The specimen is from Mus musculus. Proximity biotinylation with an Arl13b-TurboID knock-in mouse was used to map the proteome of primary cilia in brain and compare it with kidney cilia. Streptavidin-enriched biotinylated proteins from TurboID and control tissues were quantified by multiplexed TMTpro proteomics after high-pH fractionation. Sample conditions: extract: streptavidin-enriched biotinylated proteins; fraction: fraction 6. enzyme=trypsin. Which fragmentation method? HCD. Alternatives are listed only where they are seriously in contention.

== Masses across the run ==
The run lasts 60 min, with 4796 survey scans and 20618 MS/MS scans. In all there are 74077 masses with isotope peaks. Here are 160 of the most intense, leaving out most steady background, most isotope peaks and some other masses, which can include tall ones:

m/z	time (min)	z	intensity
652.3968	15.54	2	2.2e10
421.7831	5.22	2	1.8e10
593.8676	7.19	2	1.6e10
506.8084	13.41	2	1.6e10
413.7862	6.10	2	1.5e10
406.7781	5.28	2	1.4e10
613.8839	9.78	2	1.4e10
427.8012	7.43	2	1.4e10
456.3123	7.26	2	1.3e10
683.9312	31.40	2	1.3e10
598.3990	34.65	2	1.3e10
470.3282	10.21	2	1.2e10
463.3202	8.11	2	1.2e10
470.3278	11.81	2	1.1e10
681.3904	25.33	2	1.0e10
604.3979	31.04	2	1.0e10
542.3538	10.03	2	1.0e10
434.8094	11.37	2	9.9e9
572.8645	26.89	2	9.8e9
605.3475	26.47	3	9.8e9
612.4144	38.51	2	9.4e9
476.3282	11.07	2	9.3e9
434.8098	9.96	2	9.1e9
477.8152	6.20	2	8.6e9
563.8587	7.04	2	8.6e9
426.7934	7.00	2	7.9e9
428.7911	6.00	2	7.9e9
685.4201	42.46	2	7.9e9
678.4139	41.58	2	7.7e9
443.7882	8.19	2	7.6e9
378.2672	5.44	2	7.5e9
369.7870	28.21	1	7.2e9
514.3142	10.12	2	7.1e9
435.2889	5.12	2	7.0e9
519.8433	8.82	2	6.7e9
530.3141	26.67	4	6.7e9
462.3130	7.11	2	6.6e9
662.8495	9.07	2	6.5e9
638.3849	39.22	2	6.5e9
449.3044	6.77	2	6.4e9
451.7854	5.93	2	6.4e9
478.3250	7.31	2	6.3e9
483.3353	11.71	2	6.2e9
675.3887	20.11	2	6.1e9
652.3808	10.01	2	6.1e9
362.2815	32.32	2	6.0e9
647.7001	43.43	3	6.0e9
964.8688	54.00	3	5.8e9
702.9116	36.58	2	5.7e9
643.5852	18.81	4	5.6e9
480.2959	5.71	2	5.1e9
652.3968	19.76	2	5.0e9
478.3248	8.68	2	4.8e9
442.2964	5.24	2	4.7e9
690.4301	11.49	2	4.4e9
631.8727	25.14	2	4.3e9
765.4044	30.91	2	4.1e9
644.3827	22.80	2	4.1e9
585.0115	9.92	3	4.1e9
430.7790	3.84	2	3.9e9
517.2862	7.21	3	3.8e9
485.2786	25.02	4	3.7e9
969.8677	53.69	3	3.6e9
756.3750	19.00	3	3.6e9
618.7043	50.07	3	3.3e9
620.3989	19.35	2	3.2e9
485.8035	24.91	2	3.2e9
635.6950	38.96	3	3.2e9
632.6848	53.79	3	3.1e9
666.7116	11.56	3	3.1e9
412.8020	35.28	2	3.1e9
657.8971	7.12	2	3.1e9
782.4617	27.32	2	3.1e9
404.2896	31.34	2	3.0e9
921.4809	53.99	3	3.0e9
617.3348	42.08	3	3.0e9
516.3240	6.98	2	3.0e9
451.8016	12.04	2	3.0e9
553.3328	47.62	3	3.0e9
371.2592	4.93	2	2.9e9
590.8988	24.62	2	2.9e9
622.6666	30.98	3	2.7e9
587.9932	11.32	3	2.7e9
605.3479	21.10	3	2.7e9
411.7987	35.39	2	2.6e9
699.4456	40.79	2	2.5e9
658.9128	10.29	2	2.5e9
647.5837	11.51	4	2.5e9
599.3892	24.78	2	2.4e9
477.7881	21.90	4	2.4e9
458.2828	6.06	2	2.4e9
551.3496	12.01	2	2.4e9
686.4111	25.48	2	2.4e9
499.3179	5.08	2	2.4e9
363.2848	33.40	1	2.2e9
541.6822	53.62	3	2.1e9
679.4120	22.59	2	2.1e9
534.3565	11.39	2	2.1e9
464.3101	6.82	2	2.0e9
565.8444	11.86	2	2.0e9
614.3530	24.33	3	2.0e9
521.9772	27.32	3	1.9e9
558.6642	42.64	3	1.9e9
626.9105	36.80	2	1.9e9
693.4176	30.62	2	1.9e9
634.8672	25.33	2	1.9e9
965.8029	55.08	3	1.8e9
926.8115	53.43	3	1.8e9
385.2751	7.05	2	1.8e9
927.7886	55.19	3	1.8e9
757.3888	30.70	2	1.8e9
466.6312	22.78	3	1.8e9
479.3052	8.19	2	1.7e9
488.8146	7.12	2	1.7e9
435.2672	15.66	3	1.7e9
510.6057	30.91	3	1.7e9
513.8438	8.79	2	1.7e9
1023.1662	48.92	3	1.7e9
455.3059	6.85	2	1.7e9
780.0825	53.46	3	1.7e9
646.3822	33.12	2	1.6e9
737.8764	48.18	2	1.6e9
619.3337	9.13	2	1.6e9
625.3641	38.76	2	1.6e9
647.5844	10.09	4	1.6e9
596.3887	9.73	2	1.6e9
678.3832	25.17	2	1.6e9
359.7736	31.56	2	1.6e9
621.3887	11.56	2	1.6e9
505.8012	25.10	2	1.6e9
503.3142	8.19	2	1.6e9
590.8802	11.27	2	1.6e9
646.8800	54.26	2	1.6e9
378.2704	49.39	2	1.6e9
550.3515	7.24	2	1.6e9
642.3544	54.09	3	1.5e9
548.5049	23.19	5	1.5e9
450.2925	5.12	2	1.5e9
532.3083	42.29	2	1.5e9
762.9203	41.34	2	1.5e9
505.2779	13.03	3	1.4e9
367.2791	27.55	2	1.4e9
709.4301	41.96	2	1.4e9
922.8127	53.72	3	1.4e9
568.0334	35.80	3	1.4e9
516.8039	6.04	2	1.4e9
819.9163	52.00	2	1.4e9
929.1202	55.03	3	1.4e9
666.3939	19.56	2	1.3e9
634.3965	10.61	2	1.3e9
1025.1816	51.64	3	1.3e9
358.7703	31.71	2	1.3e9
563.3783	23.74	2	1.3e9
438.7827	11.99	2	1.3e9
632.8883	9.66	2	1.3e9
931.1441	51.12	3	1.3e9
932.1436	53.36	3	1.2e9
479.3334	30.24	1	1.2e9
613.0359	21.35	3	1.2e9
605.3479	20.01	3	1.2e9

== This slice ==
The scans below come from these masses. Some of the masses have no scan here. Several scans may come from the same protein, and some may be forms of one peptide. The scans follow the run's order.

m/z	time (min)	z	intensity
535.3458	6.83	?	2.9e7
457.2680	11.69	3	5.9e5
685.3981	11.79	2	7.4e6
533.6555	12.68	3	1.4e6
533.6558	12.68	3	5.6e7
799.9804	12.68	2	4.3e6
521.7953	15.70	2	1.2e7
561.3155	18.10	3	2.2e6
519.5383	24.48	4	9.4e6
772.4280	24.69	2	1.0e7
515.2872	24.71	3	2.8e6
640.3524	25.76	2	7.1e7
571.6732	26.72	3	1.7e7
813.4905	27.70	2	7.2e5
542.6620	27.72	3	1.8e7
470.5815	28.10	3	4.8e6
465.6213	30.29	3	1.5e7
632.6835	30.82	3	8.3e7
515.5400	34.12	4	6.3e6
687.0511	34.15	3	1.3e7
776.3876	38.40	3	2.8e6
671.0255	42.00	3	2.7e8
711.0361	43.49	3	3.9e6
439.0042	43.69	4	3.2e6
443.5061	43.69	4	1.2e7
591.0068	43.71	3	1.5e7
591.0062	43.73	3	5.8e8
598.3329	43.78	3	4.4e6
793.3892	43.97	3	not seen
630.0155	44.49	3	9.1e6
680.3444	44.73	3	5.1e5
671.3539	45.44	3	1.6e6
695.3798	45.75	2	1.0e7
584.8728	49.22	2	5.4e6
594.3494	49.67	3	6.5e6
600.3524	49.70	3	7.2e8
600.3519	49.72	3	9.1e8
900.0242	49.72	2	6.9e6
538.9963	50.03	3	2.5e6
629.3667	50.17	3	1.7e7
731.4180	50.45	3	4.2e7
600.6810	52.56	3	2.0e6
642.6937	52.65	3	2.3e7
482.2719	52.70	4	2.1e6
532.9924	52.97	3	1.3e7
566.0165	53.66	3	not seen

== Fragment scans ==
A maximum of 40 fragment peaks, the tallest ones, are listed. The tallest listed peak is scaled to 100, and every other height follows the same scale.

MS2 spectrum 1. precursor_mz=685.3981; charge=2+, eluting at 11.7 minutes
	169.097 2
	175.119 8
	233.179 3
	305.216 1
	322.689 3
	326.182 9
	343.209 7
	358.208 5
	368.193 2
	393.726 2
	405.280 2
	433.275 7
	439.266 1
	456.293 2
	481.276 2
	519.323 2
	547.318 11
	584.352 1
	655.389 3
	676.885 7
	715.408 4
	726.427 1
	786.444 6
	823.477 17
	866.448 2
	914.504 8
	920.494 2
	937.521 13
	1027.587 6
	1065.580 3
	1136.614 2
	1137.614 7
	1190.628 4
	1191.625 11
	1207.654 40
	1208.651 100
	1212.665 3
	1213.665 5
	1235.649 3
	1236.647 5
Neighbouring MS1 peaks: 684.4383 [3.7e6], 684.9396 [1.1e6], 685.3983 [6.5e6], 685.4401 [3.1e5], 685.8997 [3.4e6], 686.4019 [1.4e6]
Plausible peptides:
- (tmtpro)-QNPAAQLPAR (prob. 99%)
From: Unconventional myosin-VI (Myo6, Q64331)
Fragment assignments: y8 (823.48) | y9 (937.52) | b2 (547.32) | y3-NH3 (326.18) | b6 (914.50) | y1 (175.12) | b1 (433.28) | y3 (343.21) | prec-NH3^2 (676.89) | b7 (1027.59) | b5 (786.44) | b4 (715.41) | y6 (655.39) | y4 (456.29) | a1 (405.28) | y9-NH3 (920.49) | a2 (519.32) | int. PAAQ (368.19) | int. PAAQL (481.28) | y5 (584.35) | y4-NH3 (439.27) | cleaved tag (305.22) | y7 (726.43)

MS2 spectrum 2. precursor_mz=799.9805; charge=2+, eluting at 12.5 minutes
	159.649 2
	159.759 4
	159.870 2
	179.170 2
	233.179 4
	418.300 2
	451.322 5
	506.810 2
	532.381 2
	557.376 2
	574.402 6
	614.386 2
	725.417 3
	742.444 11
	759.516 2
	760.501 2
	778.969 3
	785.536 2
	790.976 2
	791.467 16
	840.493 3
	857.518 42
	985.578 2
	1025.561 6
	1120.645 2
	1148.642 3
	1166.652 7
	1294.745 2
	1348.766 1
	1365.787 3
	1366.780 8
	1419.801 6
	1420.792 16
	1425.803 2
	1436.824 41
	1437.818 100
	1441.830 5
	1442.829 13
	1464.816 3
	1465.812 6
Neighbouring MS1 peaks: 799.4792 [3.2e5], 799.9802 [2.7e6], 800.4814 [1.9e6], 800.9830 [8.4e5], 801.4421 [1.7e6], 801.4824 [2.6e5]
Plausible peptides:
- (tmtpro)-IRPADQYK(tmtpro) (prob. 99%)
From: Unconventional myosin-VI (Myo6, Q64331)
Fragment assignments: b5 (857.52) | prec-NH3^2 (791.47) | y3 (742.44) | b2 (574.40) | y6 (1025.56) | y1 (451.32) | b5-NH3 (840.49) | y3-NH3 (725.42) | b7 (1148.64) | a7 (1120.65) | prec-H2O^2 (790.98) | b1 (418.30) | b2-NH3 (557.38) | y2 (614.39) | b6 (985.58)

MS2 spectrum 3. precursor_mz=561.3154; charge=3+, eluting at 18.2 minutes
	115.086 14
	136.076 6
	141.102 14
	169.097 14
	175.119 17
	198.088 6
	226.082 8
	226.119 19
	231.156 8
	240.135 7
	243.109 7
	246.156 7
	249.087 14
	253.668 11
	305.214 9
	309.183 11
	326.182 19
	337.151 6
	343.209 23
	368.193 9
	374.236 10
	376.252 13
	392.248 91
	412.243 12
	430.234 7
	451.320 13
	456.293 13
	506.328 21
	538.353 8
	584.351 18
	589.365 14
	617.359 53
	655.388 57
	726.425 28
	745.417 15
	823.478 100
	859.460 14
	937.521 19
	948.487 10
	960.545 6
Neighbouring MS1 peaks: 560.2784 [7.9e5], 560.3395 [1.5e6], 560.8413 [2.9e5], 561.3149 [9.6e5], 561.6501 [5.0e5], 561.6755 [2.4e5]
Relative to scan 1, the neutral mass is about 312.14 Da heavier. Recurring here: that scan's y1, y3, y4, y5, y6, y7, y8 and y9. Shifted by that mass: scan 1's b1 to 745.42 (b4 here), b2 to 859.46 (b5 here).
Plausible peptides:
- (tmtpro)-SPQQNPAAQLPAR (prob. 99%)
From: Unconventional myosin-VI (Myo6, Q64331)
Fragment assignments: y8 (823.48) | b1 (392.25) | y6 (655.39) | b3 (617.36) | y7 (726.43) | y3 (343.21) | int. PQ (226.12) | y3-NH3 (326.18) | y9 (937.52) | y5 (584.35) | y1 (175.12) | b4 (745.42) | b5 (859.46) | int. PA (169.10) | int. PA-CO (141.10) | a3 (589.37) | y4 (456.29) | y8^2 (412.24) | cleaved tag (305.21) | int. PAAQ (368.19) | int. QN (243.11) | y2 (246.16) | int. PAA (240.14)

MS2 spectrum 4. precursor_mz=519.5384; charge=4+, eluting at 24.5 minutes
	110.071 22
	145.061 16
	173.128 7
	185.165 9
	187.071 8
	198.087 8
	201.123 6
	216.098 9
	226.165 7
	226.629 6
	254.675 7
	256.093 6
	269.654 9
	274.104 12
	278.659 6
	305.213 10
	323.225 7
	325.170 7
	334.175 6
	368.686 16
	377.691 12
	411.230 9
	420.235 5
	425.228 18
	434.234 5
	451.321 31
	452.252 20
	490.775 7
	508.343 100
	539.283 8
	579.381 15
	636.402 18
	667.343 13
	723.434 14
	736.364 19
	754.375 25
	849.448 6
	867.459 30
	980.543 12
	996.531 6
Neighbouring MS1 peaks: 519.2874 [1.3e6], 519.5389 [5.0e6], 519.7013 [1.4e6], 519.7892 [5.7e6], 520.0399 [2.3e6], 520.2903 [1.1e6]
Plausible peptides:
- (tmtpro)-M(ox)SQSIIVSGESGAGK(tmtpro) (prob. 99%)
From: Unconventional myosin-VI (Myo6, Q64331)
Fragment assignments: y2 (508.34) | y1 (451.32) | b5 (867.46) | b4 (754.38) | b1 (452.25) | b4-H2O (736.36) | y4 (636.40) | int. SG (145.06) | y3 (579.38) | y5 (723.43) | b3 (667.34) | int. SGE (274.10) | b6 (980.54) | cleaved tag (305.21) | int. SQ (216.10) | b2 (539.28) | int. GE (187.07) | int. SQ-H2O (198.09) | int. SI-CO (173.13) | y1^2 (226.17) | y2^2 (254.68) | b5-H2O (849.45) | int. SGE-H2O (256.09) | int. SI (201.12) | y8 (996.53)

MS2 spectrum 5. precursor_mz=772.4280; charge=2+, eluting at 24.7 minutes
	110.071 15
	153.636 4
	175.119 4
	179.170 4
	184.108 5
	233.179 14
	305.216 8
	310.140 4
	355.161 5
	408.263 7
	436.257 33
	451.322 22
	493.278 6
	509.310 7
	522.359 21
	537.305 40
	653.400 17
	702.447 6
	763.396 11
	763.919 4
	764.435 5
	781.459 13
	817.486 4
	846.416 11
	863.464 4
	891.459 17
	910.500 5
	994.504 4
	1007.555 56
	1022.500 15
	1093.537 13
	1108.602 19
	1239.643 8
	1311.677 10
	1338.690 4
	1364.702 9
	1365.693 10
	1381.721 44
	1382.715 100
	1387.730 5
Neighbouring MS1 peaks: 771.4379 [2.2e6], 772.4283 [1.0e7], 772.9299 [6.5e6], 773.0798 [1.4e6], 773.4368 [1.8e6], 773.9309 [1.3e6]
Plausible peptides:
- (tmtpro)-MTPEQMAK(tmtpro) (prob. 99%)
From: a variant or close relative of Unconventional myosin-VI (Myo6, Q64331)
Fragment assignments: y6 (1007.56) | b2 (537.31) | b1 (436.26) | y1 (451.32) | y2 (522.36) | y7 (1108.60) | b5 (891.46) | y3 (653.40) | b6 (1022.50) | b7 (1093.54) | y4 (781.46) | b4 (763.40) | cleaved tag (305.22) | a1 (408.26) | a2 (509.31) | int. PEQ (355.16) | y4-NH3 (764.44) | y5 (910.50) | a6 (994.50) | a5 (863.46) | prec-NH3^2 (763.92)

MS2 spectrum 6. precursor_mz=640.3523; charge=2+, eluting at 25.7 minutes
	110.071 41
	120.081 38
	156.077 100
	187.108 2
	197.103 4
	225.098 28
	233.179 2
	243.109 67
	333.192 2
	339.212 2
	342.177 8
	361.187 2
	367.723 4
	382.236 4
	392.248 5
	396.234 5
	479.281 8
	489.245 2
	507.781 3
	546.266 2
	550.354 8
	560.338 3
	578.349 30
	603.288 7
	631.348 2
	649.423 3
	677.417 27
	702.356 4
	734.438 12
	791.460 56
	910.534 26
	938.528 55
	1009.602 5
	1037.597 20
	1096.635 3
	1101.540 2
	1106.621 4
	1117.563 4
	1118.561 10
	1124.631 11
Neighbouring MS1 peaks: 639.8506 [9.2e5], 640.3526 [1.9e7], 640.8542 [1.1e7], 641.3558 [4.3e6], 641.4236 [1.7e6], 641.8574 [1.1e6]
Plausible peptides:
- (tmtpro)-SSVVGGFVSH (prob. 99%)
From: Unconventional myosin-VI (Myo6, Q64331)
Fragment assignments: y1 (156.08) | y2 (243.11) | b6 (791.46) | b7 (938.53) | Imm-H (110.07) | Imm-F (120.08) | b3 (578.35) | y2-H2O (225.10) | b4 (677.42) | a7 (910.53) | b8 (1037.60) | b5 (734.44) | b9 (1124.63) | b2 (479.28) | y3 (342.18) | a3 (550.35) | y6 (603.29) | b1 (392.25) | a8 (1009.60) | y7 (702.36) | b9-H2O (1106.62) | b3-H2O (560.34) | a4 (649.42) | a9 (1096.64) | y5 (546.27) | int. SV (187.11) | prec-H2O^2 (631.35) | y4 (489.25) | int. VGGF (361.19)

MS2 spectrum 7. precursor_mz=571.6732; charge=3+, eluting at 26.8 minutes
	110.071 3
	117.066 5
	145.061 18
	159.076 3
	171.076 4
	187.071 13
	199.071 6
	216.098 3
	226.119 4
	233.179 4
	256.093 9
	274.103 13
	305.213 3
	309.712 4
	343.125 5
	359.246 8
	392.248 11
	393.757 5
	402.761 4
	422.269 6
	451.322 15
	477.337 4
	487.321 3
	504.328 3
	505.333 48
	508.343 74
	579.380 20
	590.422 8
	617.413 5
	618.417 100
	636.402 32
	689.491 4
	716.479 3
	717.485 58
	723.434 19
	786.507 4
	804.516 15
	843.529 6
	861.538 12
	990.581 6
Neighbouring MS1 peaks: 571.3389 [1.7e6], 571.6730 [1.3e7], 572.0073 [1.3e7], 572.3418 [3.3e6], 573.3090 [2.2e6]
Relative to scan 4, the neutral mass is about 362.13 Da lighter. The peaks in common include that scan's y1, y2, y3, y4 and y5. Moved by the same mass: scan 4's b4 to 392.25 (b1 here), b5 to 505.33 (b2 here), b6 to 618.42 (b3 here).
Plausible peptides:
- (tmtpro)-SIIVSGESGAGK(tmtpro) (prob. 99%)
From: Unconventional myosin-VI (Myo6, Q64331) (or a close relative)
Fragment assignments: b3 (618.42) | y2 (508.34) | b4 (717.49) | b2 (505.33) | y4 (636.40) | y3 (579.38) | y5 (723.43) | int. SG (145.06) | y1 (451.32) | b5 (804.52) | int. SGE (274.10) | int. GE (187.07) | b6 (861.54) | b1 (392.25) | int. SGE-H2O (256.09) | a3 (590.42) | b7 (990.58) | b6-H2O (843.53) | int. SG-CO (117.07) | a2 (477.34) | b5-H2O (786.51) | a4 (689.49) | cleaved tag (305.21) | int. SGA (216.10) | int. GE-CO (159.08) | b2-H2O (487.32)

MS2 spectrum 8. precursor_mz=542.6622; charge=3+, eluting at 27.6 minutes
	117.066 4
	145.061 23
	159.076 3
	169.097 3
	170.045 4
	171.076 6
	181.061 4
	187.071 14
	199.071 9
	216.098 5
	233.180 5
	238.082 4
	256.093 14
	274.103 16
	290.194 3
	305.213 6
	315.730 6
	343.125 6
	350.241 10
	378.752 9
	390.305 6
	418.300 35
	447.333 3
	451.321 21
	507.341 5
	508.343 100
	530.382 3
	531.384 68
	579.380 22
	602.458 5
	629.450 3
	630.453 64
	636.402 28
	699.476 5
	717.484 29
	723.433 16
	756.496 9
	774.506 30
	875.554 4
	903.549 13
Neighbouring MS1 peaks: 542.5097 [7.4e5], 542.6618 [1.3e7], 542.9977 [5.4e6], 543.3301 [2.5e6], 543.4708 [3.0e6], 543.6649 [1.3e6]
Against scan 7, the neutral mass is about 87.03 Da lighter. Shared peaks include scan 7's y1, y2, y3, y4 and y5. Moved by the same mass: that scan's b2 to 418.30 (b1 here), b3 to 531.38 (b2 here), b4 to 630.45 (b3 here), b5 to 717.48 (b4 here), b6 to 774.51 (b5 here).
Plausible peptides:
- (tmtpro)-IIVSGESGAGK(tmtpro) (prob. 99%)
From: Unconventional myosin-VI (Myo6, Q64331) (or a close relative)
Fragment assignments: y2 (508.34) | b2 (531.38) | b3 (630.45) | b1 (418.30) | b5 (774.51) | b4 (717.48) | y4 (636.40) | int. SG (145.06) | y3 (579.38) | y1 (451.32) | y5 (723.43) | int. SGE (274.10) | int. SGE-H2O (256.09) | int. GE (187.07) | b6 (903.55) | b5-H2O (756.50) | a1 (390.31) | cleaved tag (305.21) | b4-H2O (699.48) | int. SGA (216.10) | a3 (602.46) | int. SG-CO (117.07) | a6 (875.55) | y3^2 (290.19) | int. GE-CO (159.08)

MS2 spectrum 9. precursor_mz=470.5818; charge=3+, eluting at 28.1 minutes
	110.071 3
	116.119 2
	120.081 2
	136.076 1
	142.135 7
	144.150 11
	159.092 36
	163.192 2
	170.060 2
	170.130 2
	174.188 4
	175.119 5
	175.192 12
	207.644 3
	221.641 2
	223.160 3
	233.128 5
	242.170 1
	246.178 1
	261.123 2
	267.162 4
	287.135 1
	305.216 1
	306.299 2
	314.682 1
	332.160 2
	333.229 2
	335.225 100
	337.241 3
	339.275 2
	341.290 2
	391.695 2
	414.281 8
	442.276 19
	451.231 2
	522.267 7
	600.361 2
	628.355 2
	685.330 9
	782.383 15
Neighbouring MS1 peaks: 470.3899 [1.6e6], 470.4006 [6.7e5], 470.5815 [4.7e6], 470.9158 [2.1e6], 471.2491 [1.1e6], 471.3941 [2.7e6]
Plausible peptides:
- (tmtpro)-HWPYAFER (prob. 99%)
From: Aldo-keto reductase family 1 member A1 (Akr1a1, Q9JII6)
Fragment assignments: Imm-W (159.09) | b1 (442.28) | y6 (782.38) | y5 (685.33) | a1 (414.28) | y4 (522.27) | y1 (175.12) | Imm-H (110.07) | int. PYA (332.16) | y3 (451.23) | b2 (628.36) | a2 (600.36) | b1^2 (221.64) | y6^2 (391.70) | Imm-F (120.08) | cleaved tag (305.22) | b2^2 (314.68) | Imm-Y (136.08) | y2-NH3 (287.14)

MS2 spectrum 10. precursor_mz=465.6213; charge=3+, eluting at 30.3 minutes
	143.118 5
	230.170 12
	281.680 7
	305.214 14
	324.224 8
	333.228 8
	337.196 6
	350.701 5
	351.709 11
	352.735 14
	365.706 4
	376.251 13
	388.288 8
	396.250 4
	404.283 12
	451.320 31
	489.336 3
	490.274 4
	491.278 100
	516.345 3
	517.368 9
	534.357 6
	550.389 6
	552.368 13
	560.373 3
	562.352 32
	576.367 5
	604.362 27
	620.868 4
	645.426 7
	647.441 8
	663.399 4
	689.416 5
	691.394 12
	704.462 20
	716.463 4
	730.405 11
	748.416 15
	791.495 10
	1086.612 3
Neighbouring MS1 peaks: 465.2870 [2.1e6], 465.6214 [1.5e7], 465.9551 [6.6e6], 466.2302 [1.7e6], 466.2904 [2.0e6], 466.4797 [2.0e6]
Plausible peptides:
- (tmtpro)-ADLSGIT(-h2o)K(tmtpro) (prob. 85%)
From: Alpha-1-antiproteinase (SERPINA1, P34955, Bos taurus), a common contaminant
Fragment assignments: b2 (491.28) | y1 (451.32) | b3 (604.36) | y4 (704.46) | b5 (748.42) | y4^2 (352.74) | cleaved tag (305.21) | b1 (376.25) | b4 (691.39) | b5-H2O (730.41) | y5 (791.50) | y3 (647.44) | y3^2 (324.22) | y2 (534.36) | a3 (576.37) | y5^2 (396.25) | a4 (663.40) | y2-H2O (516.35)

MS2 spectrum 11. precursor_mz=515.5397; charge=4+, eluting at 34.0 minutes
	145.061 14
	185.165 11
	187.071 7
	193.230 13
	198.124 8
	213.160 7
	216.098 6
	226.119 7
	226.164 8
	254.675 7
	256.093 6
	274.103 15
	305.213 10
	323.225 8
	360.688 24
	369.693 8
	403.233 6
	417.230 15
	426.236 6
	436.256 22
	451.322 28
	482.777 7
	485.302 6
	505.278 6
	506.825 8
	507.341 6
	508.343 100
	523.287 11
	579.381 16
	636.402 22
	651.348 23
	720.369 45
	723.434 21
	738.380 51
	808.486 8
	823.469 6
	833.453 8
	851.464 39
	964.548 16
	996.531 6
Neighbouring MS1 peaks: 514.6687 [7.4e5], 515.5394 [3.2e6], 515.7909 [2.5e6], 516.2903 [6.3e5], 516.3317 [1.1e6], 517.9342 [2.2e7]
Compared with scan 4, the neutral mass is about 15.99 Da lighter. Recurring here: that scan's y1, y1^2, y2, y2^2, y3, y4, y5 and y8. Shifted by that mass: that scan's b1 to 436.26, b2 to 523.29, b3 to 651.35, b4 to 738.38, b5 to 851.46.
Plausible peptides:
- (tmtpro)-MSQSIIVSGESGAGK(tmtpro) (prob. 99%)
From: Unconventional myosin-VI (Myo6, Q64331)
Fragment assignments: y2 (508.34) | b4 (738.38) | b4-H2O (720.37) | b5 (851.46) | y1 (451.32) | b3 (651.35) | y4 (636.40) | b1 (436.26) | y5 (723.43) | b6 (964.55) | y3 (579.38) | int. SGE (274.10) | int. SG (145.06) | b2 (523.29) | int. IV-CO (185.17) | cleaved tag (305.21) | b5-H2O (833.45) | y1^2 (226.16) | y2^2 (254.68) | int. GE (187.07) | int. IV (213.16) | b2-H2O (505.28) | y8 (996.53) | int. SGE-H2O (256.09) | int. SQ (216.10) | a5 (823.47)

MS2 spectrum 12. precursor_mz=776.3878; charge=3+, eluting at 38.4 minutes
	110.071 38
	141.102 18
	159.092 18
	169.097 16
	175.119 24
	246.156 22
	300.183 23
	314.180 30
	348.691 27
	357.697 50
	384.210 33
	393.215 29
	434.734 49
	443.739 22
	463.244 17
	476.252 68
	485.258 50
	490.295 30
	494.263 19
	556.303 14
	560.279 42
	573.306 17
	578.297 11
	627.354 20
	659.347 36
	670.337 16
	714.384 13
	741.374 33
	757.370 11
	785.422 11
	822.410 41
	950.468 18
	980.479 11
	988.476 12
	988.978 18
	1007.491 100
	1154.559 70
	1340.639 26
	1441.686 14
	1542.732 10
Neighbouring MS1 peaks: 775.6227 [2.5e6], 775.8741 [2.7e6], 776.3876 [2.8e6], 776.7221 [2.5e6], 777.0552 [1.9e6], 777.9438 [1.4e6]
Plausible peptides:
- (tmtpro)-NAHSATTWFGQYVGGAEAR (prob. 75%)
Fragment assignments: y10 (1007.49) | y11 (1154.56) | b7-H2O^2 (485.26) | b4^2 (357.70) | b6-H2O^2 (434.73) | y6 (560.28) | y8 (822.41) | Imm-H (110.07) | y7 (659.35) | b5-H2O^2 (384.21) | b2 (490.30) | b3^2 (314.18) | b5^2 (393.22) | b4-H2O^2 (348.69) | y12 (1340.64) | y1 (175.12) | y2 (246.16) | b6^2 (443.74) | b3 (627.35) | b7^2 (494.26) | Imm-W (159.09) | y9 (950.47) | y13 (1441.69) | b4 (714.38) | b5 (785.42) | b8-H2O^2 (578.30) | y14 (1542.73)

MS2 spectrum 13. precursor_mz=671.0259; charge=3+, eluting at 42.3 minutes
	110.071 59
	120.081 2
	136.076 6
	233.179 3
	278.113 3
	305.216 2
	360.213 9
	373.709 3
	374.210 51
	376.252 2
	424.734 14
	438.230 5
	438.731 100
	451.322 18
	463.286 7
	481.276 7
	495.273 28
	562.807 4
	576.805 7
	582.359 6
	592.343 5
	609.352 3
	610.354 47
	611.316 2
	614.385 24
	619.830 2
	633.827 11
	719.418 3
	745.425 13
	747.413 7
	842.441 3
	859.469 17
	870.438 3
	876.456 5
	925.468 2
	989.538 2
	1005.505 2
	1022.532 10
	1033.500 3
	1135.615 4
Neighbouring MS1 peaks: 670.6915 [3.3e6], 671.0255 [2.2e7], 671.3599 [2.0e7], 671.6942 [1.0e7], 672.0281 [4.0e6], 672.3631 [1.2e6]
Plausible peptides:
- (tmtpro)-ASFHELYNMYK(tmtpro) (prob. 99%)
From: Unconventional myosin-VI (Myo6, Q64331)
Fragment assignments: b5^2 (438.73) | Imm-H (110.07) | b4^2 (374.21) | b3 (610.35) | b6^2 (495.27) | y2 (614.39) | y1 (451.32) | y4 (859.47) | y3 (745.43) | b8^2 (633.83) | y5 (1022.53) | b4 (747.41) | b7^2 (576.81) | b2 (463.29) | a3 (582.36) | Imm-Y (136.08) | b5 (876.46) | b3-H2O (592.34) | y6 (1135.62) | a4 (719.42) | y4-NH3 (842.44) | int. YN (278.11) | cleaved tag (305.22) | b6 (989.54) | y5-NH3 (1005.51) | b1 (376.25) | Imm-F (120.08)

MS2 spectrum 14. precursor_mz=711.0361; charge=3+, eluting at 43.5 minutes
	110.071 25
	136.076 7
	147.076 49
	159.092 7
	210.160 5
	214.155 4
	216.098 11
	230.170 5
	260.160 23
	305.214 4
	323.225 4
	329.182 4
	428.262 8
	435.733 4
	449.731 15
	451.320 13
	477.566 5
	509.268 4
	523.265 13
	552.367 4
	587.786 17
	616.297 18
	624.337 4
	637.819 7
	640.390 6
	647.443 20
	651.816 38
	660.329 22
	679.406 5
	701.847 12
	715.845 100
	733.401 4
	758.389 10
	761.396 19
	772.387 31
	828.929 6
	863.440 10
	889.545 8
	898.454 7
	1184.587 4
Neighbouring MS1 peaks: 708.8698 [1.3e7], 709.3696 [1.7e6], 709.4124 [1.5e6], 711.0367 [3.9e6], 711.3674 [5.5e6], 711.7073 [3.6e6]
Plausible peptides:
- (tmtpro)-MTSHHFEGAQILSQLQ (prob. 99%)
From: Unconventional myosin-VI (Myo6, Q64331)
Fragment assignments: b10^2 (715.85) | y1 (147.08) | b9^2 (651.82) | b11^2 (772.39) | Imm-H (110.07) | y2 (260.16) | b4 (761.40) | b8^2 (616.30) | b7^2 (587.79) | b5^2 (449.73) | b6^2 (523.27) | int. SQ (216.10) | b13-H2O^2 (863.44) | b5 (898.45) | b12^2 (828.93) | cleaved tag (305.21) | int. LSQ (329.18) | b3 (624.34) | a4 (733.40)

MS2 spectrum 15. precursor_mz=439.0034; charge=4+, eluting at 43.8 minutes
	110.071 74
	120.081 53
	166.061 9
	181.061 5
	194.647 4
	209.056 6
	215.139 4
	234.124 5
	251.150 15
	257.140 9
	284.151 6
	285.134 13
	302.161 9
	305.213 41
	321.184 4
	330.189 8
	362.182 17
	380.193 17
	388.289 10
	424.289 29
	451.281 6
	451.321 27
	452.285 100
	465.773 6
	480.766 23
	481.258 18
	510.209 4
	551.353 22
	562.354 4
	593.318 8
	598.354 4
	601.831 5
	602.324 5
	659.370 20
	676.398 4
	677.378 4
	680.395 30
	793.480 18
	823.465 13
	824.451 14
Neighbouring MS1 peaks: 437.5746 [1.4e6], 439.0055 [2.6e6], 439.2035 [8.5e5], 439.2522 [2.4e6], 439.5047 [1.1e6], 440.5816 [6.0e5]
Plausible peptides:
- (tmtpro)-FVEIHFNE(-h2o)K(tmtpro) (prob. 90%)
From: Unconventional myosin-VI (Myo6, Q64331)
Fragment assignments: b1 (452.29) | Imm-H (110.07) | Imm-F (120.08) | cleaved tag (305.21) | b3 (680.40) | a1 (424.29) | y1 (451.32) | y5^2 (480.77) | b2 (551.35) | y3-NH3 (659.37) | b4 (793.48) | int. EIH (380.19) | int. EIH-H2O (362.18) | int. IH (251.15) | int. HF (285.13) | y4 (823.47) | int. HF-CO (257.14) | y3-NH3^2 (330.19) | y7-NH3^2 (593.32) | b5^2 (465.77) | y7^2 (601.83) | y3 (676.40) | y2 (562.35) | int. HFNE(-h2o) (510.21)

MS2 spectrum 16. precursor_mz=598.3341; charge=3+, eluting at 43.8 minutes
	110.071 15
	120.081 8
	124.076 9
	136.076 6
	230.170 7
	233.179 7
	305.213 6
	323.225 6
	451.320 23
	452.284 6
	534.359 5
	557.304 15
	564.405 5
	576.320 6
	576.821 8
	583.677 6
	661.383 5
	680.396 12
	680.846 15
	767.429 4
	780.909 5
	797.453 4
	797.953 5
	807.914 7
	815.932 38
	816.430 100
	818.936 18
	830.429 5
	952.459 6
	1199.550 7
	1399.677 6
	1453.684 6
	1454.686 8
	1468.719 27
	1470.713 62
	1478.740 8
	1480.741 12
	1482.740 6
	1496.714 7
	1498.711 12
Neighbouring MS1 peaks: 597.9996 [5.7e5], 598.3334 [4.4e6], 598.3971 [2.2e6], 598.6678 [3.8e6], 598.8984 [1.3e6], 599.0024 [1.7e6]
Plausible peptides: unknown

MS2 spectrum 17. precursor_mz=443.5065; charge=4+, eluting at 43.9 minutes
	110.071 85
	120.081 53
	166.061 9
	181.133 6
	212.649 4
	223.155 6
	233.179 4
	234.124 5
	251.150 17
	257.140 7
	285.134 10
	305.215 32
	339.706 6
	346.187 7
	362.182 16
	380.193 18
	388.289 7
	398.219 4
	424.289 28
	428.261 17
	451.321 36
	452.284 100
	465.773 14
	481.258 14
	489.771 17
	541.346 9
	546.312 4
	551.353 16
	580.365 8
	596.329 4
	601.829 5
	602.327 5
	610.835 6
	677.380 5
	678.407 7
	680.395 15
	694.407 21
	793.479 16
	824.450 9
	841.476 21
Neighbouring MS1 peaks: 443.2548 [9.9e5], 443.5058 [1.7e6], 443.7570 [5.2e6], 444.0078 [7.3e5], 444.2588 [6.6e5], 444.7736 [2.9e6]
Against scan 15, this peptide measures about 18.01 Da heavier. The peaks in common include scan 15's b1, b2, b3, b4, b5^2 and y1. Shifted by that mass, divided by the ion's charge: scan 15's y2 to 580.37, y3 to 694.41, y4 to 841.48, y5^2 to 489.77, y7^2 to 610.84.
Plausible peptides:
- (tmtpro)-FVEIHFNEK(tmtpro) (prob. 99%)
From: Unconventional myosin-VI (Myo6, Q64331)
Fragment assignments: b1 (452.28) | Imm-H (110.07) | Imm-F (120.08) | y1 (451.32) | cleaved tag (305.22) | a1 (424.29) | y4 (841.48) | y3 (694.41) | int. EIH (380.19) | y5^2 (489.77) | int. IH (251.15) | int. EIH-H2O (362.18) | b4 (793.48) | b2 (551.35) | b3 (680.40) | y5-NH3^2 (481.26) | b5^2 (465.77) | int. HF (285.13) | y4-NH3 (824.45) | y2 (580.37) | int. HF-CO (257.14) | int. IH-CO (223.16) | y7^2 (610.84) | y7-NH3^2 (602.33) | y7-H2O^2 (601.83) | y3-NH3 (677.38) | int. IHF (398.22) | y6^2 (546.31) | b7^2 (596.33)

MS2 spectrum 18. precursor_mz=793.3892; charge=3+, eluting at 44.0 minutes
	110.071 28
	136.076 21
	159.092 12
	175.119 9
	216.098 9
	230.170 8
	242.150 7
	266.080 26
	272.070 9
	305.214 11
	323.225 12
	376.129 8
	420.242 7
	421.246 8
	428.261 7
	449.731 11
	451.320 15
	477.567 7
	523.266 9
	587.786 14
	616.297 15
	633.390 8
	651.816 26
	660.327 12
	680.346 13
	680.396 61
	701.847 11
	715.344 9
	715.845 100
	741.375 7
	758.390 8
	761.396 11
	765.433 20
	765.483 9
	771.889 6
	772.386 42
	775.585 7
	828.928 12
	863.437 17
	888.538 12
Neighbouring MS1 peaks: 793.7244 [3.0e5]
Relative to scan 14, this peptide measures about 247.06 Da heavier. The peaks in common include that scan's b5^2, b6^2, b7^2, b8^2, b9^2, b10^2, b11^2 and b12^2.
Plausible peptides:
- (tmtpro)-MTSHHFEGAQILSQLQC(cam)S (prob. 99%)
From: Unconventional myosin-VI (Myo6, Q64331)
Fragment assignments: b10^2 (715.85) | b11^2 (772.39) | Imm-H (110.07) | b9^2 (651.82) | y2 (266.08) | b13-H2O^2 (863.44) | b8^2 (616.30) | b7^2 (587.79) | b12^2 (828.93) | cleaved tag (305.21) | b4 (761.40) | b5^2 (449.73) | int. SQ (216.10) | b6^2 (523.27) | y3-H2O (376.13) | int. QI (242.15)

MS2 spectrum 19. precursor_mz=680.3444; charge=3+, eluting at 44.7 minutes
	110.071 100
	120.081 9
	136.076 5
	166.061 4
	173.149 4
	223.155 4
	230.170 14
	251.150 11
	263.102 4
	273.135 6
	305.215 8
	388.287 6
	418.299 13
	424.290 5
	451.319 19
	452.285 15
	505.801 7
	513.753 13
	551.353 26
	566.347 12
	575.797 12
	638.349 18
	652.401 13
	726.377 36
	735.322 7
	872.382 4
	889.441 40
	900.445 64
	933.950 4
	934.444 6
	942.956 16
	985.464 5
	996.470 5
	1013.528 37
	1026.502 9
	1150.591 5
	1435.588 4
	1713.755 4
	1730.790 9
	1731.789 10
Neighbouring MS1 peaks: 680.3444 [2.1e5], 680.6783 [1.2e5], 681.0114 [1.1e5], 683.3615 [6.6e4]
Plausible peptides:
- (tmtpro)-LGM(diox)FDLHYC(cam)DK(tmtpro) (prob. 90%)
From: Alpha-1-antiproteinase (SERPINA1, P34955, Bos taurus), a common contaminant
Fragment assignments: Imm-H (110.07) | b5 (900.45) | y4 (889.44) | b6 (1013.53) | y3 (726.38) | y1 (451.32) | b3 (638.35) | b1 (418.30) | y5^2 (513.75) | y2 (566.35) | b7^2 (575.80) | int. LH (251.15) | Imm-F (120.08) | y5 (1026.50) | cleaved tag (305.22) | b7 (1150.59) | Imm-Y (136.08) | int. LH-CO (223.16) | int. FD (263.10)

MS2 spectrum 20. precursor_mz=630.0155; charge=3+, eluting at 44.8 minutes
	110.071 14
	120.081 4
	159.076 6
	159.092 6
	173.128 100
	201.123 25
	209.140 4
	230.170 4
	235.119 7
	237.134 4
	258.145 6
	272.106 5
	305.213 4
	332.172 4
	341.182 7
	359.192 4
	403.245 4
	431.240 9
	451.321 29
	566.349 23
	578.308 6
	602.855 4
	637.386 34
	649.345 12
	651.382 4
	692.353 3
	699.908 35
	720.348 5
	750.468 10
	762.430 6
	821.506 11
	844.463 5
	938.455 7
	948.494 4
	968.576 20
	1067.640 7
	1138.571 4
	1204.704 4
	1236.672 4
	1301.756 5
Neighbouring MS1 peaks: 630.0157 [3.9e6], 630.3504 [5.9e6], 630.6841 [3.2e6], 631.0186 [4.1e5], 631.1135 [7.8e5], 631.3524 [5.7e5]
Plausible peptides:
- SLGTMPPHVFAIADK(tmtpro) (prob. 99%)
From: Unconventional myosin-VI (Myo6, Q64331)
Fragment assignments: a2 (173.13) | y10^2 (699.91) | y3 (637.39) | y1 (451.32) | b2 (201.12) | y2 (566.35) | y6 (968.58) | Imm-H (110.07) | int. PPHVFA (649.35) | y5 (821.51) | y4 (750.47) | int. PPHV (431.24) | int. PH (235.12) | b4-H2O (341.18) | y7 (1067.64) | int. PPHVF (578.31) | b3 (258.15) | int. GT (159.08) | y9 (1301.76) | y13^2 (844.46) | int. HV (237.13) | int. HV-CO (209.14) | b11 (1138.57) | int. PPH (332.17) | y8^2 (602.86) | y9^2 (651.38) | y8 (1204.70) | b4 (359.19) | Imm-F (120.08) | cleaved tag (305.21)

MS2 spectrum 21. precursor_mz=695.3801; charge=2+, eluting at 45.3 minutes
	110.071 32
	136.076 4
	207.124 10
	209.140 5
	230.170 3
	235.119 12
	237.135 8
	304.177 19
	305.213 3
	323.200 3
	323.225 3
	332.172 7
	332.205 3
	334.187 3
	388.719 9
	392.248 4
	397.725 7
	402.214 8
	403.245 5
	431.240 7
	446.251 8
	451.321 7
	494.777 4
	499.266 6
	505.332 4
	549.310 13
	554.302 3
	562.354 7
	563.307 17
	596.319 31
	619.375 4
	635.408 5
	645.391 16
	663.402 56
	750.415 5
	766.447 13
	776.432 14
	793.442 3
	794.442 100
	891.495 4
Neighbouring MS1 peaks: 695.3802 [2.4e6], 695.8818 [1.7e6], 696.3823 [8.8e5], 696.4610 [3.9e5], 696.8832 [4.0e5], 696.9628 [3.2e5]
Plausible peptides:
- (tmtpro)-SLGTMPPHVF (prob. 99%)
From: Unconventional myosin-VI (Myo6, Q64331)
Fragment assignments: b5 (794.44) | b4 (663.40) | Imm-H (110.07) | y5 (596.32) | b8^2 (563.31) | b4-H2O (645.39) | b5-H2O (776.43) | a5 (766.45) | int. PH (235.12) | int. PH-CO (207.12) | y3 (402.21) | int. HV (237.14) | b3 (562.35) | int. PPH (332.17) | int. PPHV (431.24) | y4 (499.27) | a4 (635.41) | int. HV-CO (209.14) | b2 (505.33) | b1 (392.25) | b6 (891.50) | cleaved tag (305.21) | b8-H2O^2 (554.30) | int. PHV (334.19)

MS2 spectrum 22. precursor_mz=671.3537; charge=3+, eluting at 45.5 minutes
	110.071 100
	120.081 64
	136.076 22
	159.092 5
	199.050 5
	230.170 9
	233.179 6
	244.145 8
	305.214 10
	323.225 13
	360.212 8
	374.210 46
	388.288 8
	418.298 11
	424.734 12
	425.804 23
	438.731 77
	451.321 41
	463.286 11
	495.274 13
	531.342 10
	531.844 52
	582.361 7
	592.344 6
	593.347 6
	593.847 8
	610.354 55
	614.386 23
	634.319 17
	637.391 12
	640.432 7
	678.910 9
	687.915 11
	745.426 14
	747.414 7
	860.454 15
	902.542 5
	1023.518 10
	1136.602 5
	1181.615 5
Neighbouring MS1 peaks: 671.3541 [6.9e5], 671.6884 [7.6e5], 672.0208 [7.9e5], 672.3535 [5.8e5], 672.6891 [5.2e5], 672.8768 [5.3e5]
Against scan 13, the neutral mass is about 0.98 Da heavier. The peaks in common include that scan's b3, b4, b4^2, b5^2, b6^2, y1, y2 and y3. Shifted by that mass, divided by the ion's charge: scan 13's b8^2 to 634.32, y4 to 860.45, y5 to 1023.52, y6 to 1136.60.
Plausible peptides:
- (tmtpro)-ASFHELYN(deam)MYK(tmtpro) (prob. 99%)
From: Unconventional myosin-VI (Myo6, Q64331)
Fragment assignments: Imm-H (110.07) | b5^2 (438.73) | Imm-F (120.08) | b3 (610.35) | b4^2 (374.21) | y1 (451.32) | y2 (614.39) | Imm-Y (136.08) | b8^2 (634.32) | y4 (860.45) | y3 (745.43) | b6^2 (495.27) | b2 (463.29) | y5 (1023.52) | cleaved tag (305.21) | a3 (582.36) | b4 (747.41) | b3-H2O (592.34) | y6 (1136.60)

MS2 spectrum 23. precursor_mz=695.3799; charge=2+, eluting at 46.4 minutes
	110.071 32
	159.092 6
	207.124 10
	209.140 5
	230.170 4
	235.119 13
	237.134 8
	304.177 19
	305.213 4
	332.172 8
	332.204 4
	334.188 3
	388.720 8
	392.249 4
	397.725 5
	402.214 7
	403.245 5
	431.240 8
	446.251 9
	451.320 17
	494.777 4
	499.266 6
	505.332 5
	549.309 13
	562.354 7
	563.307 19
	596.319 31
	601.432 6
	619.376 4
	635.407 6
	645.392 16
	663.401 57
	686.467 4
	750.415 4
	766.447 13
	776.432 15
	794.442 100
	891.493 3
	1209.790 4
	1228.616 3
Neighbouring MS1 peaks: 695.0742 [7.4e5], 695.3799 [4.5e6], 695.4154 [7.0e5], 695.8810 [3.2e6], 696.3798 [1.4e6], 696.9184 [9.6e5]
The same precursor as scan 21. The peaks in common include that scan's b3, b4, b5, b6, b8^2, y3, y4 and y5.
Plausible peptides:
- (tmtpro)-SLGTMPPHVF (prob. 99%)
From: Unconventional myosin-VI (Myo6, Q64331)
Fragment assignments: b5 (794.44) | b4 (663.40) | Imm-H (110.07) | y5 (596.32) | b8^2 (563.31) | b4-H2O (645.39) | b5-H2O (776.43) | a5 (766.45) | int. PH (235.12) | int. PH-CO (207.12) | int. PPHV (431.24) | int. PPH (332.17) | int. HV (237.13) | y3 (402.21) | b3 (562.35) | y4 (499.27) | a4 (635.41) | int. HV-CO (209.14) | b2 (505.33) | b1 (392.25) | cleaved tag (305.21) | b6 (891.49) | int. PHV (334.19)

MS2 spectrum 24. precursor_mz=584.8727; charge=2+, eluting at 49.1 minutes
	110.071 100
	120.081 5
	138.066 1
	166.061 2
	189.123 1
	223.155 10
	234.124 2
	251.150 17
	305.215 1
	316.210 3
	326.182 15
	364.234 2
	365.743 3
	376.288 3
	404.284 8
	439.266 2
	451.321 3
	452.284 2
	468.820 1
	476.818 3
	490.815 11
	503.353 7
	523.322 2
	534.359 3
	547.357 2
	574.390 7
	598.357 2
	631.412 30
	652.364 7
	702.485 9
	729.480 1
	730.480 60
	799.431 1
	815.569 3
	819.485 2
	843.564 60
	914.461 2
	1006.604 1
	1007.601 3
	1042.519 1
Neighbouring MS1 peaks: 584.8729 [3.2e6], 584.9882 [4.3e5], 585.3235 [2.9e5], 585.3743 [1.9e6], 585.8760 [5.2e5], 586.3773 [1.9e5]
Plausible peptides:
- (tmtpro)-VVAGVLHLG (prob. 99%)
From: Unconventional myosin-VI (Myo6, Q64331)
Fragment assignments: Imm-H (110.07) | b6 (843.56) | b5 (730.48) | b4 (631.41) | int. LH (251.15) | y3 (326.18) | b7^2 (490.82) | int. LH-CO (223.16) | a5 (702.49) | b1 (404.28) | b2 (503.35) | b3 (574.39) | a6 (815.57) | a1 (376.29) | int. LHL (364.23) | y4 (439.27) | b8^2 (547.36) | y2 (189.12) | cleaved tag (305.22)

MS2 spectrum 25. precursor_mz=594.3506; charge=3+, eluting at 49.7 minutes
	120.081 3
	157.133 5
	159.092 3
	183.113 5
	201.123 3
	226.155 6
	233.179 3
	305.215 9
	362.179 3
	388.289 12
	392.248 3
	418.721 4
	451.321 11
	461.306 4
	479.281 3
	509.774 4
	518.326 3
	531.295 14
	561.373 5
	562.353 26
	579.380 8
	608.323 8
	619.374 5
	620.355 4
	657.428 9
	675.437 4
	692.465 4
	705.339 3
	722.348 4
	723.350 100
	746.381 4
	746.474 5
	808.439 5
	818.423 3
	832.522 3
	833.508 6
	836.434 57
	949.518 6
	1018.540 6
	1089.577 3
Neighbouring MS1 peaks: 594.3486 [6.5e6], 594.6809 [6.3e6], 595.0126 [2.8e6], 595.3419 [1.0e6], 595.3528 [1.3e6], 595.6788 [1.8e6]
Plausible peptides:
- (tmtpro)-SSEDLLS(-h2o)ALQK(tmtpro) (prob. 90%)
From: Unconventional myosin-VI (Myo6, Q64331)
Fragment assignments: b4 (723.35) | b5 (836.43) | y2-NH3 (562.35) | y1 (451.32) | cleaved tag (305.22) | b3 (608.32) | y2 (579.38) | b7 (1018.54) | b6 (949.52) | y2-H2O (561.37) | a5 (808.44) | y4-NH3 (746.47) | int. LS(-h2o) (183.11) | y3-NH3 (675.44) | y3 (692.47) | b2 (479.28) | y5 (832.52) | b1 (392.25) | b5-H2O (818.42) | b4-H2O (705.34) | b8 (1089.58)

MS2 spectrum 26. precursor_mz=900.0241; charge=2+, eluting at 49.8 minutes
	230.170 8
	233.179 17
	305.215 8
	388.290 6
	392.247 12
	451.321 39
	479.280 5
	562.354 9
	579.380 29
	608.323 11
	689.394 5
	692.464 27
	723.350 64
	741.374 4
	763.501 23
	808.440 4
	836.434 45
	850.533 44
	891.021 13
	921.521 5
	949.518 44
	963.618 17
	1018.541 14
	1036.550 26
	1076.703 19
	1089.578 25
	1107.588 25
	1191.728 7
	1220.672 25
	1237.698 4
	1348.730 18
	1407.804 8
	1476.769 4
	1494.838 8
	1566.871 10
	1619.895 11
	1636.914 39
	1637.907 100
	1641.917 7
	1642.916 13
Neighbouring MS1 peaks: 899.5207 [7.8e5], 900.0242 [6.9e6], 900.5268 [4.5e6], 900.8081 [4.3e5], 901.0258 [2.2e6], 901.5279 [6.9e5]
Against scan 25, the neutral mass is about 18.00 Da heavier. Recurring here: scan 25's b2, b3, b4, b5, b6, y1, y2 and y3. Moved by the same mass: that scan's b7 to 1036.55, b8 to 1107.59, y5 to 850.53.
Plausible peptides:
- (tmtpro)-SSEDLLSALQK(tmtpro) (prob. 99%)
From: Unconventional myosin-VI (Myo6, Q64331)
Fragment assignments: b4 (723.35) | b5 (836.43) | y5 (850.53) | b6 (949.52) | y1 (451.32) | y2 (579.38) | y3 (692.46) | b7 (1036.55) | b8-H2O (1089.58) | b8 (1107.59) | b9 (1220.67) | y4 (763.50) | y7 (1076.70) | b10 (1348.73) | y6 (963.62) | b7-H2O (1018.54) | prec-H2O^2 (891.02) | b1 (392.25) | b3 (608.32) | y2-NH3 (562.35) | cleaved tag (305.22) | y10 (1407.80) | y8 (1191.73) | b2 (479.28) | a6 (921.52) | a5 (808.44)

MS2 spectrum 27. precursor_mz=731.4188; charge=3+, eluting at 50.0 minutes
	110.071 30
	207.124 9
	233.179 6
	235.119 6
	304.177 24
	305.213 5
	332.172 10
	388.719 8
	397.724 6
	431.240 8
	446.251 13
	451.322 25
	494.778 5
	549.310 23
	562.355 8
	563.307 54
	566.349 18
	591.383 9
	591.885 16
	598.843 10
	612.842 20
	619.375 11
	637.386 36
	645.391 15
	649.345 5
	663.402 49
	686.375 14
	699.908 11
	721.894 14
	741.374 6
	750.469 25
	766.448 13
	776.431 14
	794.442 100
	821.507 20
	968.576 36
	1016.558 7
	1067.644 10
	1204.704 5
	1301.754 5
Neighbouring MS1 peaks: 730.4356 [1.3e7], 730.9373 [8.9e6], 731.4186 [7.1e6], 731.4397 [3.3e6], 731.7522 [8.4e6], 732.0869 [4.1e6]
Compared with scan 20, this peptide measures about 304.21 Da heavier. The peaks in common include that scan's y3, y4, y5, y6, y7, y8, y9 and y10^2. Shifted by that mass: that scan's b3 to 562.36, b4 to 663.40.
Plausible peptides:
- (tmtpro)-SLGTMPPHVFAIADK(tmtpro) (prob. 99%)
From: Unconventional myosin-VI (Myo6, Q64331)
Fragment assignments: b5 (794.44) | b8^2 (563.31) | b4 (663.40) | y6 (968.58) | y3 (637.39) | Imm-H (110.07) | y1 (451.32) | y4 (750.47) | y5 (821.51) | b9^2 (612.84) | y2 (566.35) | b4-H2O (645.39) | b10^2 (686.38) | b11^2 (721.89) | b5-H2O (776.43) | a5 (766.45) | y3-H2O (619.38) | y10^2 (699.91) | int. PPH (332.17) | y7 (1067.64) | int. PH-CO (207.12) | int. PPHV (431.24) | b3 (562.36) | int. PH (235.12) | int. PPHVFA (649.35) | cleaved tag (305.21) | y8 (1204.70) | y9 (1301.75)

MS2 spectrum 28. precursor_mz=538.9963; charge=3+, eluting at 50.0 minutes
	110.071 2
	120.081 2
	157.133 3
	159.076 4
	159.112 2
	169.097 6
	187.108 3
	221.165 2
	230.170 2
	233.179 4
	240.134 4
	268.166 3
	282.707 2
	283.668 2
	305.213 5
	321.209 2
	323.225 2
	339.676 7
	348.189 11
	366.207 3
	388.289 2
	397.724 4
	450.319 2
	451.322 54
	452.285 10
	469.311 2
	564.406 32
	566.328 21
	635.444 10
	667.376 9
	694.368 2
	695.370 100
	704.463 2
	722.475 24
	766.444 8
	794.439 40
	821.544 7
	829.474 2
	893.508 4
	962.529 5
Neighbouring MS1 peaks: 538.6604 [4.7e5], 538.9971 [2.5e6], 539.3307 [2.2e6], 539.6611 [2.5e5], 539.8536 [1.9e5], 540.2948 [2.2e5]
Plausible peptides:
- (tmtpro)-FNEVVSALK(tmtpro) (prob. 99%)
From: Unconventional myosin-VI (Myo6, Q64331)
Fragment assignments: b3 (695.37) | y1 (451.32) | b4 (794.44) | y2 (564.41) | y4 (722.48) | b2 (566.33) | y3 (635.44) | b1 (452.29) | a3 (667.38) | a4 (766.44) | y5 (821.54) | int. VS-H2O (169.10) | cleaved tag (305.21) | b6-H2O (962.53) | b5 (893.51) | int. SA (159.08) | int. VS (187.11) | y2^2 (282.71) | Imm-F (120.08) | int. VS-CO (159.11) | y4-H2O (704.46)

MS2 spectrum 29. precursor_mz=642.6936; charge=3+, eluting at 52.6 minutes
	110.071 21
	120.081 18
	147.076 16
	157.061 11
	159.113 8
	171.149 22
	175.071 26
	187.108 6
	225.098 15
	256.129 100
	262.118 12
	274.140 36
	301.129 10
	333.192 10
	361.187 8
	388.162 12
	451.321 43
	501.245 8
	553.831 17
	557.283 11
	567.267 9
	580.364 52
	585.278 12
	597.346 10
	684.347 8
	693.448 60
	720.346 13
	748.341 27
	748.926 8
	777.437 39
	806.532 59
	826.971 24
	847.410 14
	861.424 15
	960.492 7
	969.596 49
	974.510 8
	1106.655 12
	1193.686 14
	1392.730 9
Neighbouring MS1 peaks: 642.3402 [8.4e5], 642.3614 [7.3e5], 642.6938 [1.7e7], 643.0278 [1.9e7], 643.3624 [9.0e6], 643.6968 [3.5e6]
Plausible peptides:
- SSVVGGFVSHYLLEK(tmtpro) (prob. 99%)
From: Unconventional myosin-VI (Myo6, Q64331)
Fragment assignments: b3-H2O (256.13) | y3 (693.45) | y4 (806.53) | y2 (580.36) | y5 (969.60) | y1 (451.32) | y11^2 (777.44) | b3 (274.14) | b2 (175.07) | y12^2 (826.97) | Imm-H (110.07) | Imm-F (120.08) | y6^2 (553.83) | a2 (147.08) | int. SH (225.10) | y7 (1193.69) | y6 (1106.66) | int. SHY (388.16) | int. GGF (262.12) | b2-H2O (157.06) | int. HY (301.13) | y7^2 (597.35) | int. VGGF (361.19) | int. SHYL (501.25) | y10^2 (748.93) | int. SV-CO (159.11) | int. SV (187.11)

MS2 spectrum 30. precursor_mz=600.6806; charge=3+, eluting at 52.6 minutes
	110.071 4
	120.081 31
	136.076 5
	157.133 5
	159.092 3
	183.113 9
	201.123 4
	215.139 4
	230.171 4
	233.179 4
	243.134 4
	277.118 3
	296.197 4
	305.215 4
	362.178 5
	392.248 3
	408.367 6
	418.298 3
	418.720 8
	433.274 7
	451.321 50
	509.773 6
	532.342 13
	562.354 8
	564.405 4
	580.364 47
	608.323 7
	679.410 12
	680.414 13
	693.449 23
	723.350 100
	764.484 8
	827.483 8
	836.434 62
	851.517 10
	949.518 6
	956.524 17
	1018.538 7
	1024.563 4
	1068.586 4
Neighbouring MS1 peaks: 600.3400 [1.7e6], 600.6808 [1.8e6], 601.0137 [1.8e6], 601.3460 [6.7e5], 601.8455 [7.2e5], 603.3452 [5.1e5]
Relative to scan 26, this peptide measures about 0.99 Da heavier. Shared peaks include that scan's b1, b3, b4, b5, b6 and y1. Shifted by that mass: scan 26's y2 to 580.36, y3 to 693.45, y4 to 764.48, y5 to 851.52.
Plausible peptides:
- (tmtpro)-SSEDLLSALQ(deam)K(tmtpro) (prob. 99%)
From: Unconventional myosin-VI (Myo6, Q64331)
Fragment assignments: b4 (723.35) | b5 (836.43) | y1 (451.32) | y2 (580.36) | y3 (693.45) | y5 (851.52) | int. LS-H2O (183.11) | y2-H2O (562.35) | y4 (764.48) | b3 (608.32) | b7-H2O (1018.54) | b6 (949.52) | int. LS (201.12) | cleaved tag (305.22) | int. LQ(deam)-CO (215.14) | int. LQ(deam) (243.13) | b1 (392.25)

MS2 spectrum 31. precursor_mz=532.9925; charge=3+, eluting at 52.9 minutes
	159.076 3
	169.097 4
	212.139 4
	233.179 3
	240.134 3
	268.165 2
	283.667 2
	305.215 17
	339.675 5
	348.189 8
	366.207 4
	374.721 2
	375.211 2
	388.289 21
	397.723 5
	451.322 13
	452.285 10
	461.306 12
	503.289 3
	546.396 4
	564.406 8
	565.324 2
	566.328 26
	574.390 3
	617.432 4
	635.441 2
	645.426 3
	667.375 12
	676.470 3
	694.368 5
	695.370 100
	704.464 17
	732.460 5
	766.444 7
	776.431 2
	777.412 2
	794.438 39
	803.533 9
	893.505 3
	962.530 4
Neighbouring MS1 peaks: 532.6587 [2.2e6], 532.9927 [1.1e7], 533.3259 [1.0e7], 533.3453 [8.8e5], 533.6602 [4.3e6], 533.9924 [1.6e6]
Relative to scan 28, the neutral mass is about 18.01 Da lighter. The peaks in common include scan 28's b1, b2, b3, b4, b5, y1, y2 and y3. Moved by the same mass: that scan's y4 to 704.46, y5 to 803.53.
Plausible peptides:
- (tmtpro)-FNEVVS(-h2o)ALK(tmtpro) (prob. 90%)
From: Unconventional myosin-VI (Myo6, Q64331)
Fragment assignments: b3 (695.37) | b4 (794.44) | b2 (566.33) | y4 (704.46) | cleaved tag (305.22) | y1 (451.32) | a3 (667.38) | b1 (452.29) | y5 (803.53) | y2 (564.41) | a4 (766.44) | y2-H2O (546.40) | y3-H2O (617.43) | int. VS(-h2o) (169.10) | b6 (962.53) | int. VS(-h2o)A (240.13) | b5 (893.51) | y3 (635.44) | int. VVS(-h2o) (268.17) | b4-NH3 (777.41) | b4-H2O (776.43)

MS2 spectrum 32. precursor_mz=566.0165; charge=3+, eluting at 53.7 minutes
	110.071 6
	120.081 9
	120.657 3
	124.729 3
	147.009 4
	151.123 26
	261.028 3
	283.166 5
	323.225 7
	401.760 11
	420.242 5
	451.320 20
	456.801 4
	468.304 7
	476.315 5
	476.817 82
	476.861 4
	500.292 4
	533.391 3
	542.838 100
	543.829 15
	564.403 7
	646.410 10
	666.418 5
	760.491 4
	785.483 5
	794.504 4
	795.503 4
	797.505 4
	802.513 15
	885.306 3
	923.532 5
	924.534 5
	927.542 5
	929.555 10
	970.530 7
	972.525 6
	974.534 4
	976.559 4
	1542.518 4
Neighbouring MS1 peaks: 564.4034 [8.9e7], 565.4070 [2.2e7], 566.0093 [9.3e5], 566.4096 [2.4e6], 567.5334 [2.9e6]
Plausible peptides: no confident match

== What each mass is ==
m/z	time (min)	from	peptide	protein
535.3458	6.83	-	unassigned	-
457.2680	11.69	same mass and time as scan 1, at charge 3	(tmtpro)-QNPAAQLPAR	Myo6
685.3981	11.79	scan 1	(tmtpro)-QNPAAQLPAR	Myo6
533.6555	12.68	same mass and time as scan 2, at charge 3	(tmtpro)-IRPADQYK(tmtpro)	Myo6
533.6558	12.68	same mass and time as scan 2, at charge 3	(tmtpro)-IRPADQYK(tmtpro)	Myo6
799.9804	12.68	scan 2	(tmtpro)-IRPADQYK(tmtpro)	Myo6
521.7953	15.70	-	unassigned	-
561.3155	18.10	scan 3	(tmtpro)-SPQQNPAAQLPAR	Myo6
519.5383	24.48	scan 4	(tmtpro)-M(ox)SQSIIVSGESGAGK(tmtpro)	Myo6
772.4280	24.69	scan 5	(tmtpro)-MTPEQMAK(tmtpro)	a variant or close relative of Myo6
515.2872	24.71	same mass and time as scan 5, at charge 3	(tmtpro)-MTPEQMAK(tmtpro)	a variant or close relative of Myo6
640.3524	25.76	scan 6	(tmtpro)-SSVVGGFVSH	Myo6
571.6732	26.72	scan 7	(tmtpro)-SIIVSGESGAGK(tmtpro)	Myo6 (or a close relative)
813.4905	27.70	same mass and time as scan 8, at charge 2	(tmtpro)-IIVSGESGAGK(tmtpro)	Myo6 (or a close relative)
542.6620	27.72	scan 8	(tmtpro)-IIVSGESGAGK(tmtpro)	Myo6 (or a close relative)
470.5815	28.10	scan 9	(tmtpro)-HWPYAFER	Akr1a1
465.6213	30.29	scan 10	(tmtpro)-ADLSGIT(-h2o)K(tmtpro)	SERPINA1 of Bos taurus, a contaminant
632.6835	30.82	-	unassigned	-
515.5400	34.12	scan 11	(tmtpro)-MSQSIIVSGESGAGK(tmtpro)	Myo6
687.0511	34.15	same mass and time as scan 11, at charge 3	(tmtpro)-MSQSIIVSGESGAGK(tmtpro)	Myo6
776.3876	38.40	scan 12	(tmtpro)-NAHSATTWFGQYVGGAEAR (uncertain)	-
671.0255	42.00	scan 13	(tmtpro)-ASFHELYNMYK(tmtpro)	Myo6
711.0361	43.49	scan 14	(tmtpro)-MTSHHFEGAQILSQLQ	Myo6
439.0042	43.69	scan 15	(tmtpro)-FVEIHFNE(-h2o)K(tmtpro)	Myo6
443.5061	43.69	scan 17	(tmtpro)-FVEIHFNEK(tmtpro)	Myo6
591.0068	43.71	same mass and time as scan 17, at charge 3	(tmtpro)-FVEIHFNEK(tmtpro)	Myo6
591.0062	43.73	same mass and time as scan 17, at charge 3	(tmtpro)-FVEIHFNEK(tmtpro)	Myo6
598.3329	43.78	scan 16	unassigned	-
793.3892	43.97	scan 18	(tmtpro)-MTSHHFEGAQILSQLQC(cam)S	Myo6
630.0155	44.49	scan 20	SLGTMPPHVFAIADK(tmtpro)	Myo6
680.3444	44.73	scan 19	(tmtpro)-LGM(diox)FDLHYC(cam)DK(tmtpro)	SERPINA1 of Bos taurus, a contaminant
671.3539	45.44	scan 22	(tmtpro)-ASFHELYN(deam)MYK(tmtpro)	Myo6
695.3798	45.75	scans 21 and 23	(tmtpro)-SLGTMPPHVF	Myo6
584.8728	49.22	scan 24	(tmtpro)-VVAGVLHLG	Myo6
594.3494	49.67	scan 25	(tmtpro)-SSEDLLS(-h2o)ALQK(tmtpro)	Myo6
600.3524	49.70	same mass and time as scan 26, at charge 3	(tmtpro)-SSEDLLSALQK(tmtpro)	Myo6
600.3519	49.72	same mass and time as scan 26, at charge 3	(tmtpro)-SSEDLLSALQK(tmtpro)	Myo6
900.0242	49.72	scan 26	(tmtpro)-SSEDLLSALQK(tmtpro)	Myo6
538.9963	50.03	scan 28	(tmtpro)-FNEVVSALK(tmtpro)	Myo6
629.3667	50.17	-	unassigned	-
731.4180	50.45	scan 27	(tmtpro)-SLGTMPPHVFAIADK(tmtpro)	Myo6
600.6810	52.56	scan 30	(tmtpro)-SSEDLLSALQ(deam)K(tmtpro)	Myo6
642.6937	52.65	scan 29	SSVVGGFVSHYLLEK(tmtpro)	Myo6
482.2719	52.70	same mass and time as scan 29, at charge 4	SSVVGGFVSHYLLEK(tmtpro)	Myo6
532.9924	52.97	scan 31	(tmtpro)-FNEVVS(-h2o)ALK(tmtpro)	Myo6
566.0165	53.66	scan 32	unassigned	-

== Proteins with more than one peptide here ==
- Scans 1, 2, 3, 4, 5, 6, 7, 8, 11, 13, 14, 15, 17, 18, 20, 21, 22, 23, 24, 25, 26, 27, 28, 29, 30 and 31: 18 peptides of Unconventional myosin-VI (Myo6, Q64331) or of its close relatives.
- Scans 10 and 19: 2 peptides of Alpha-1-antiproteinase (SERPINA1, P34955, Bos taurus), a common contaminant. These scans cover residues 246-256 and 338-345 of its 416 residues.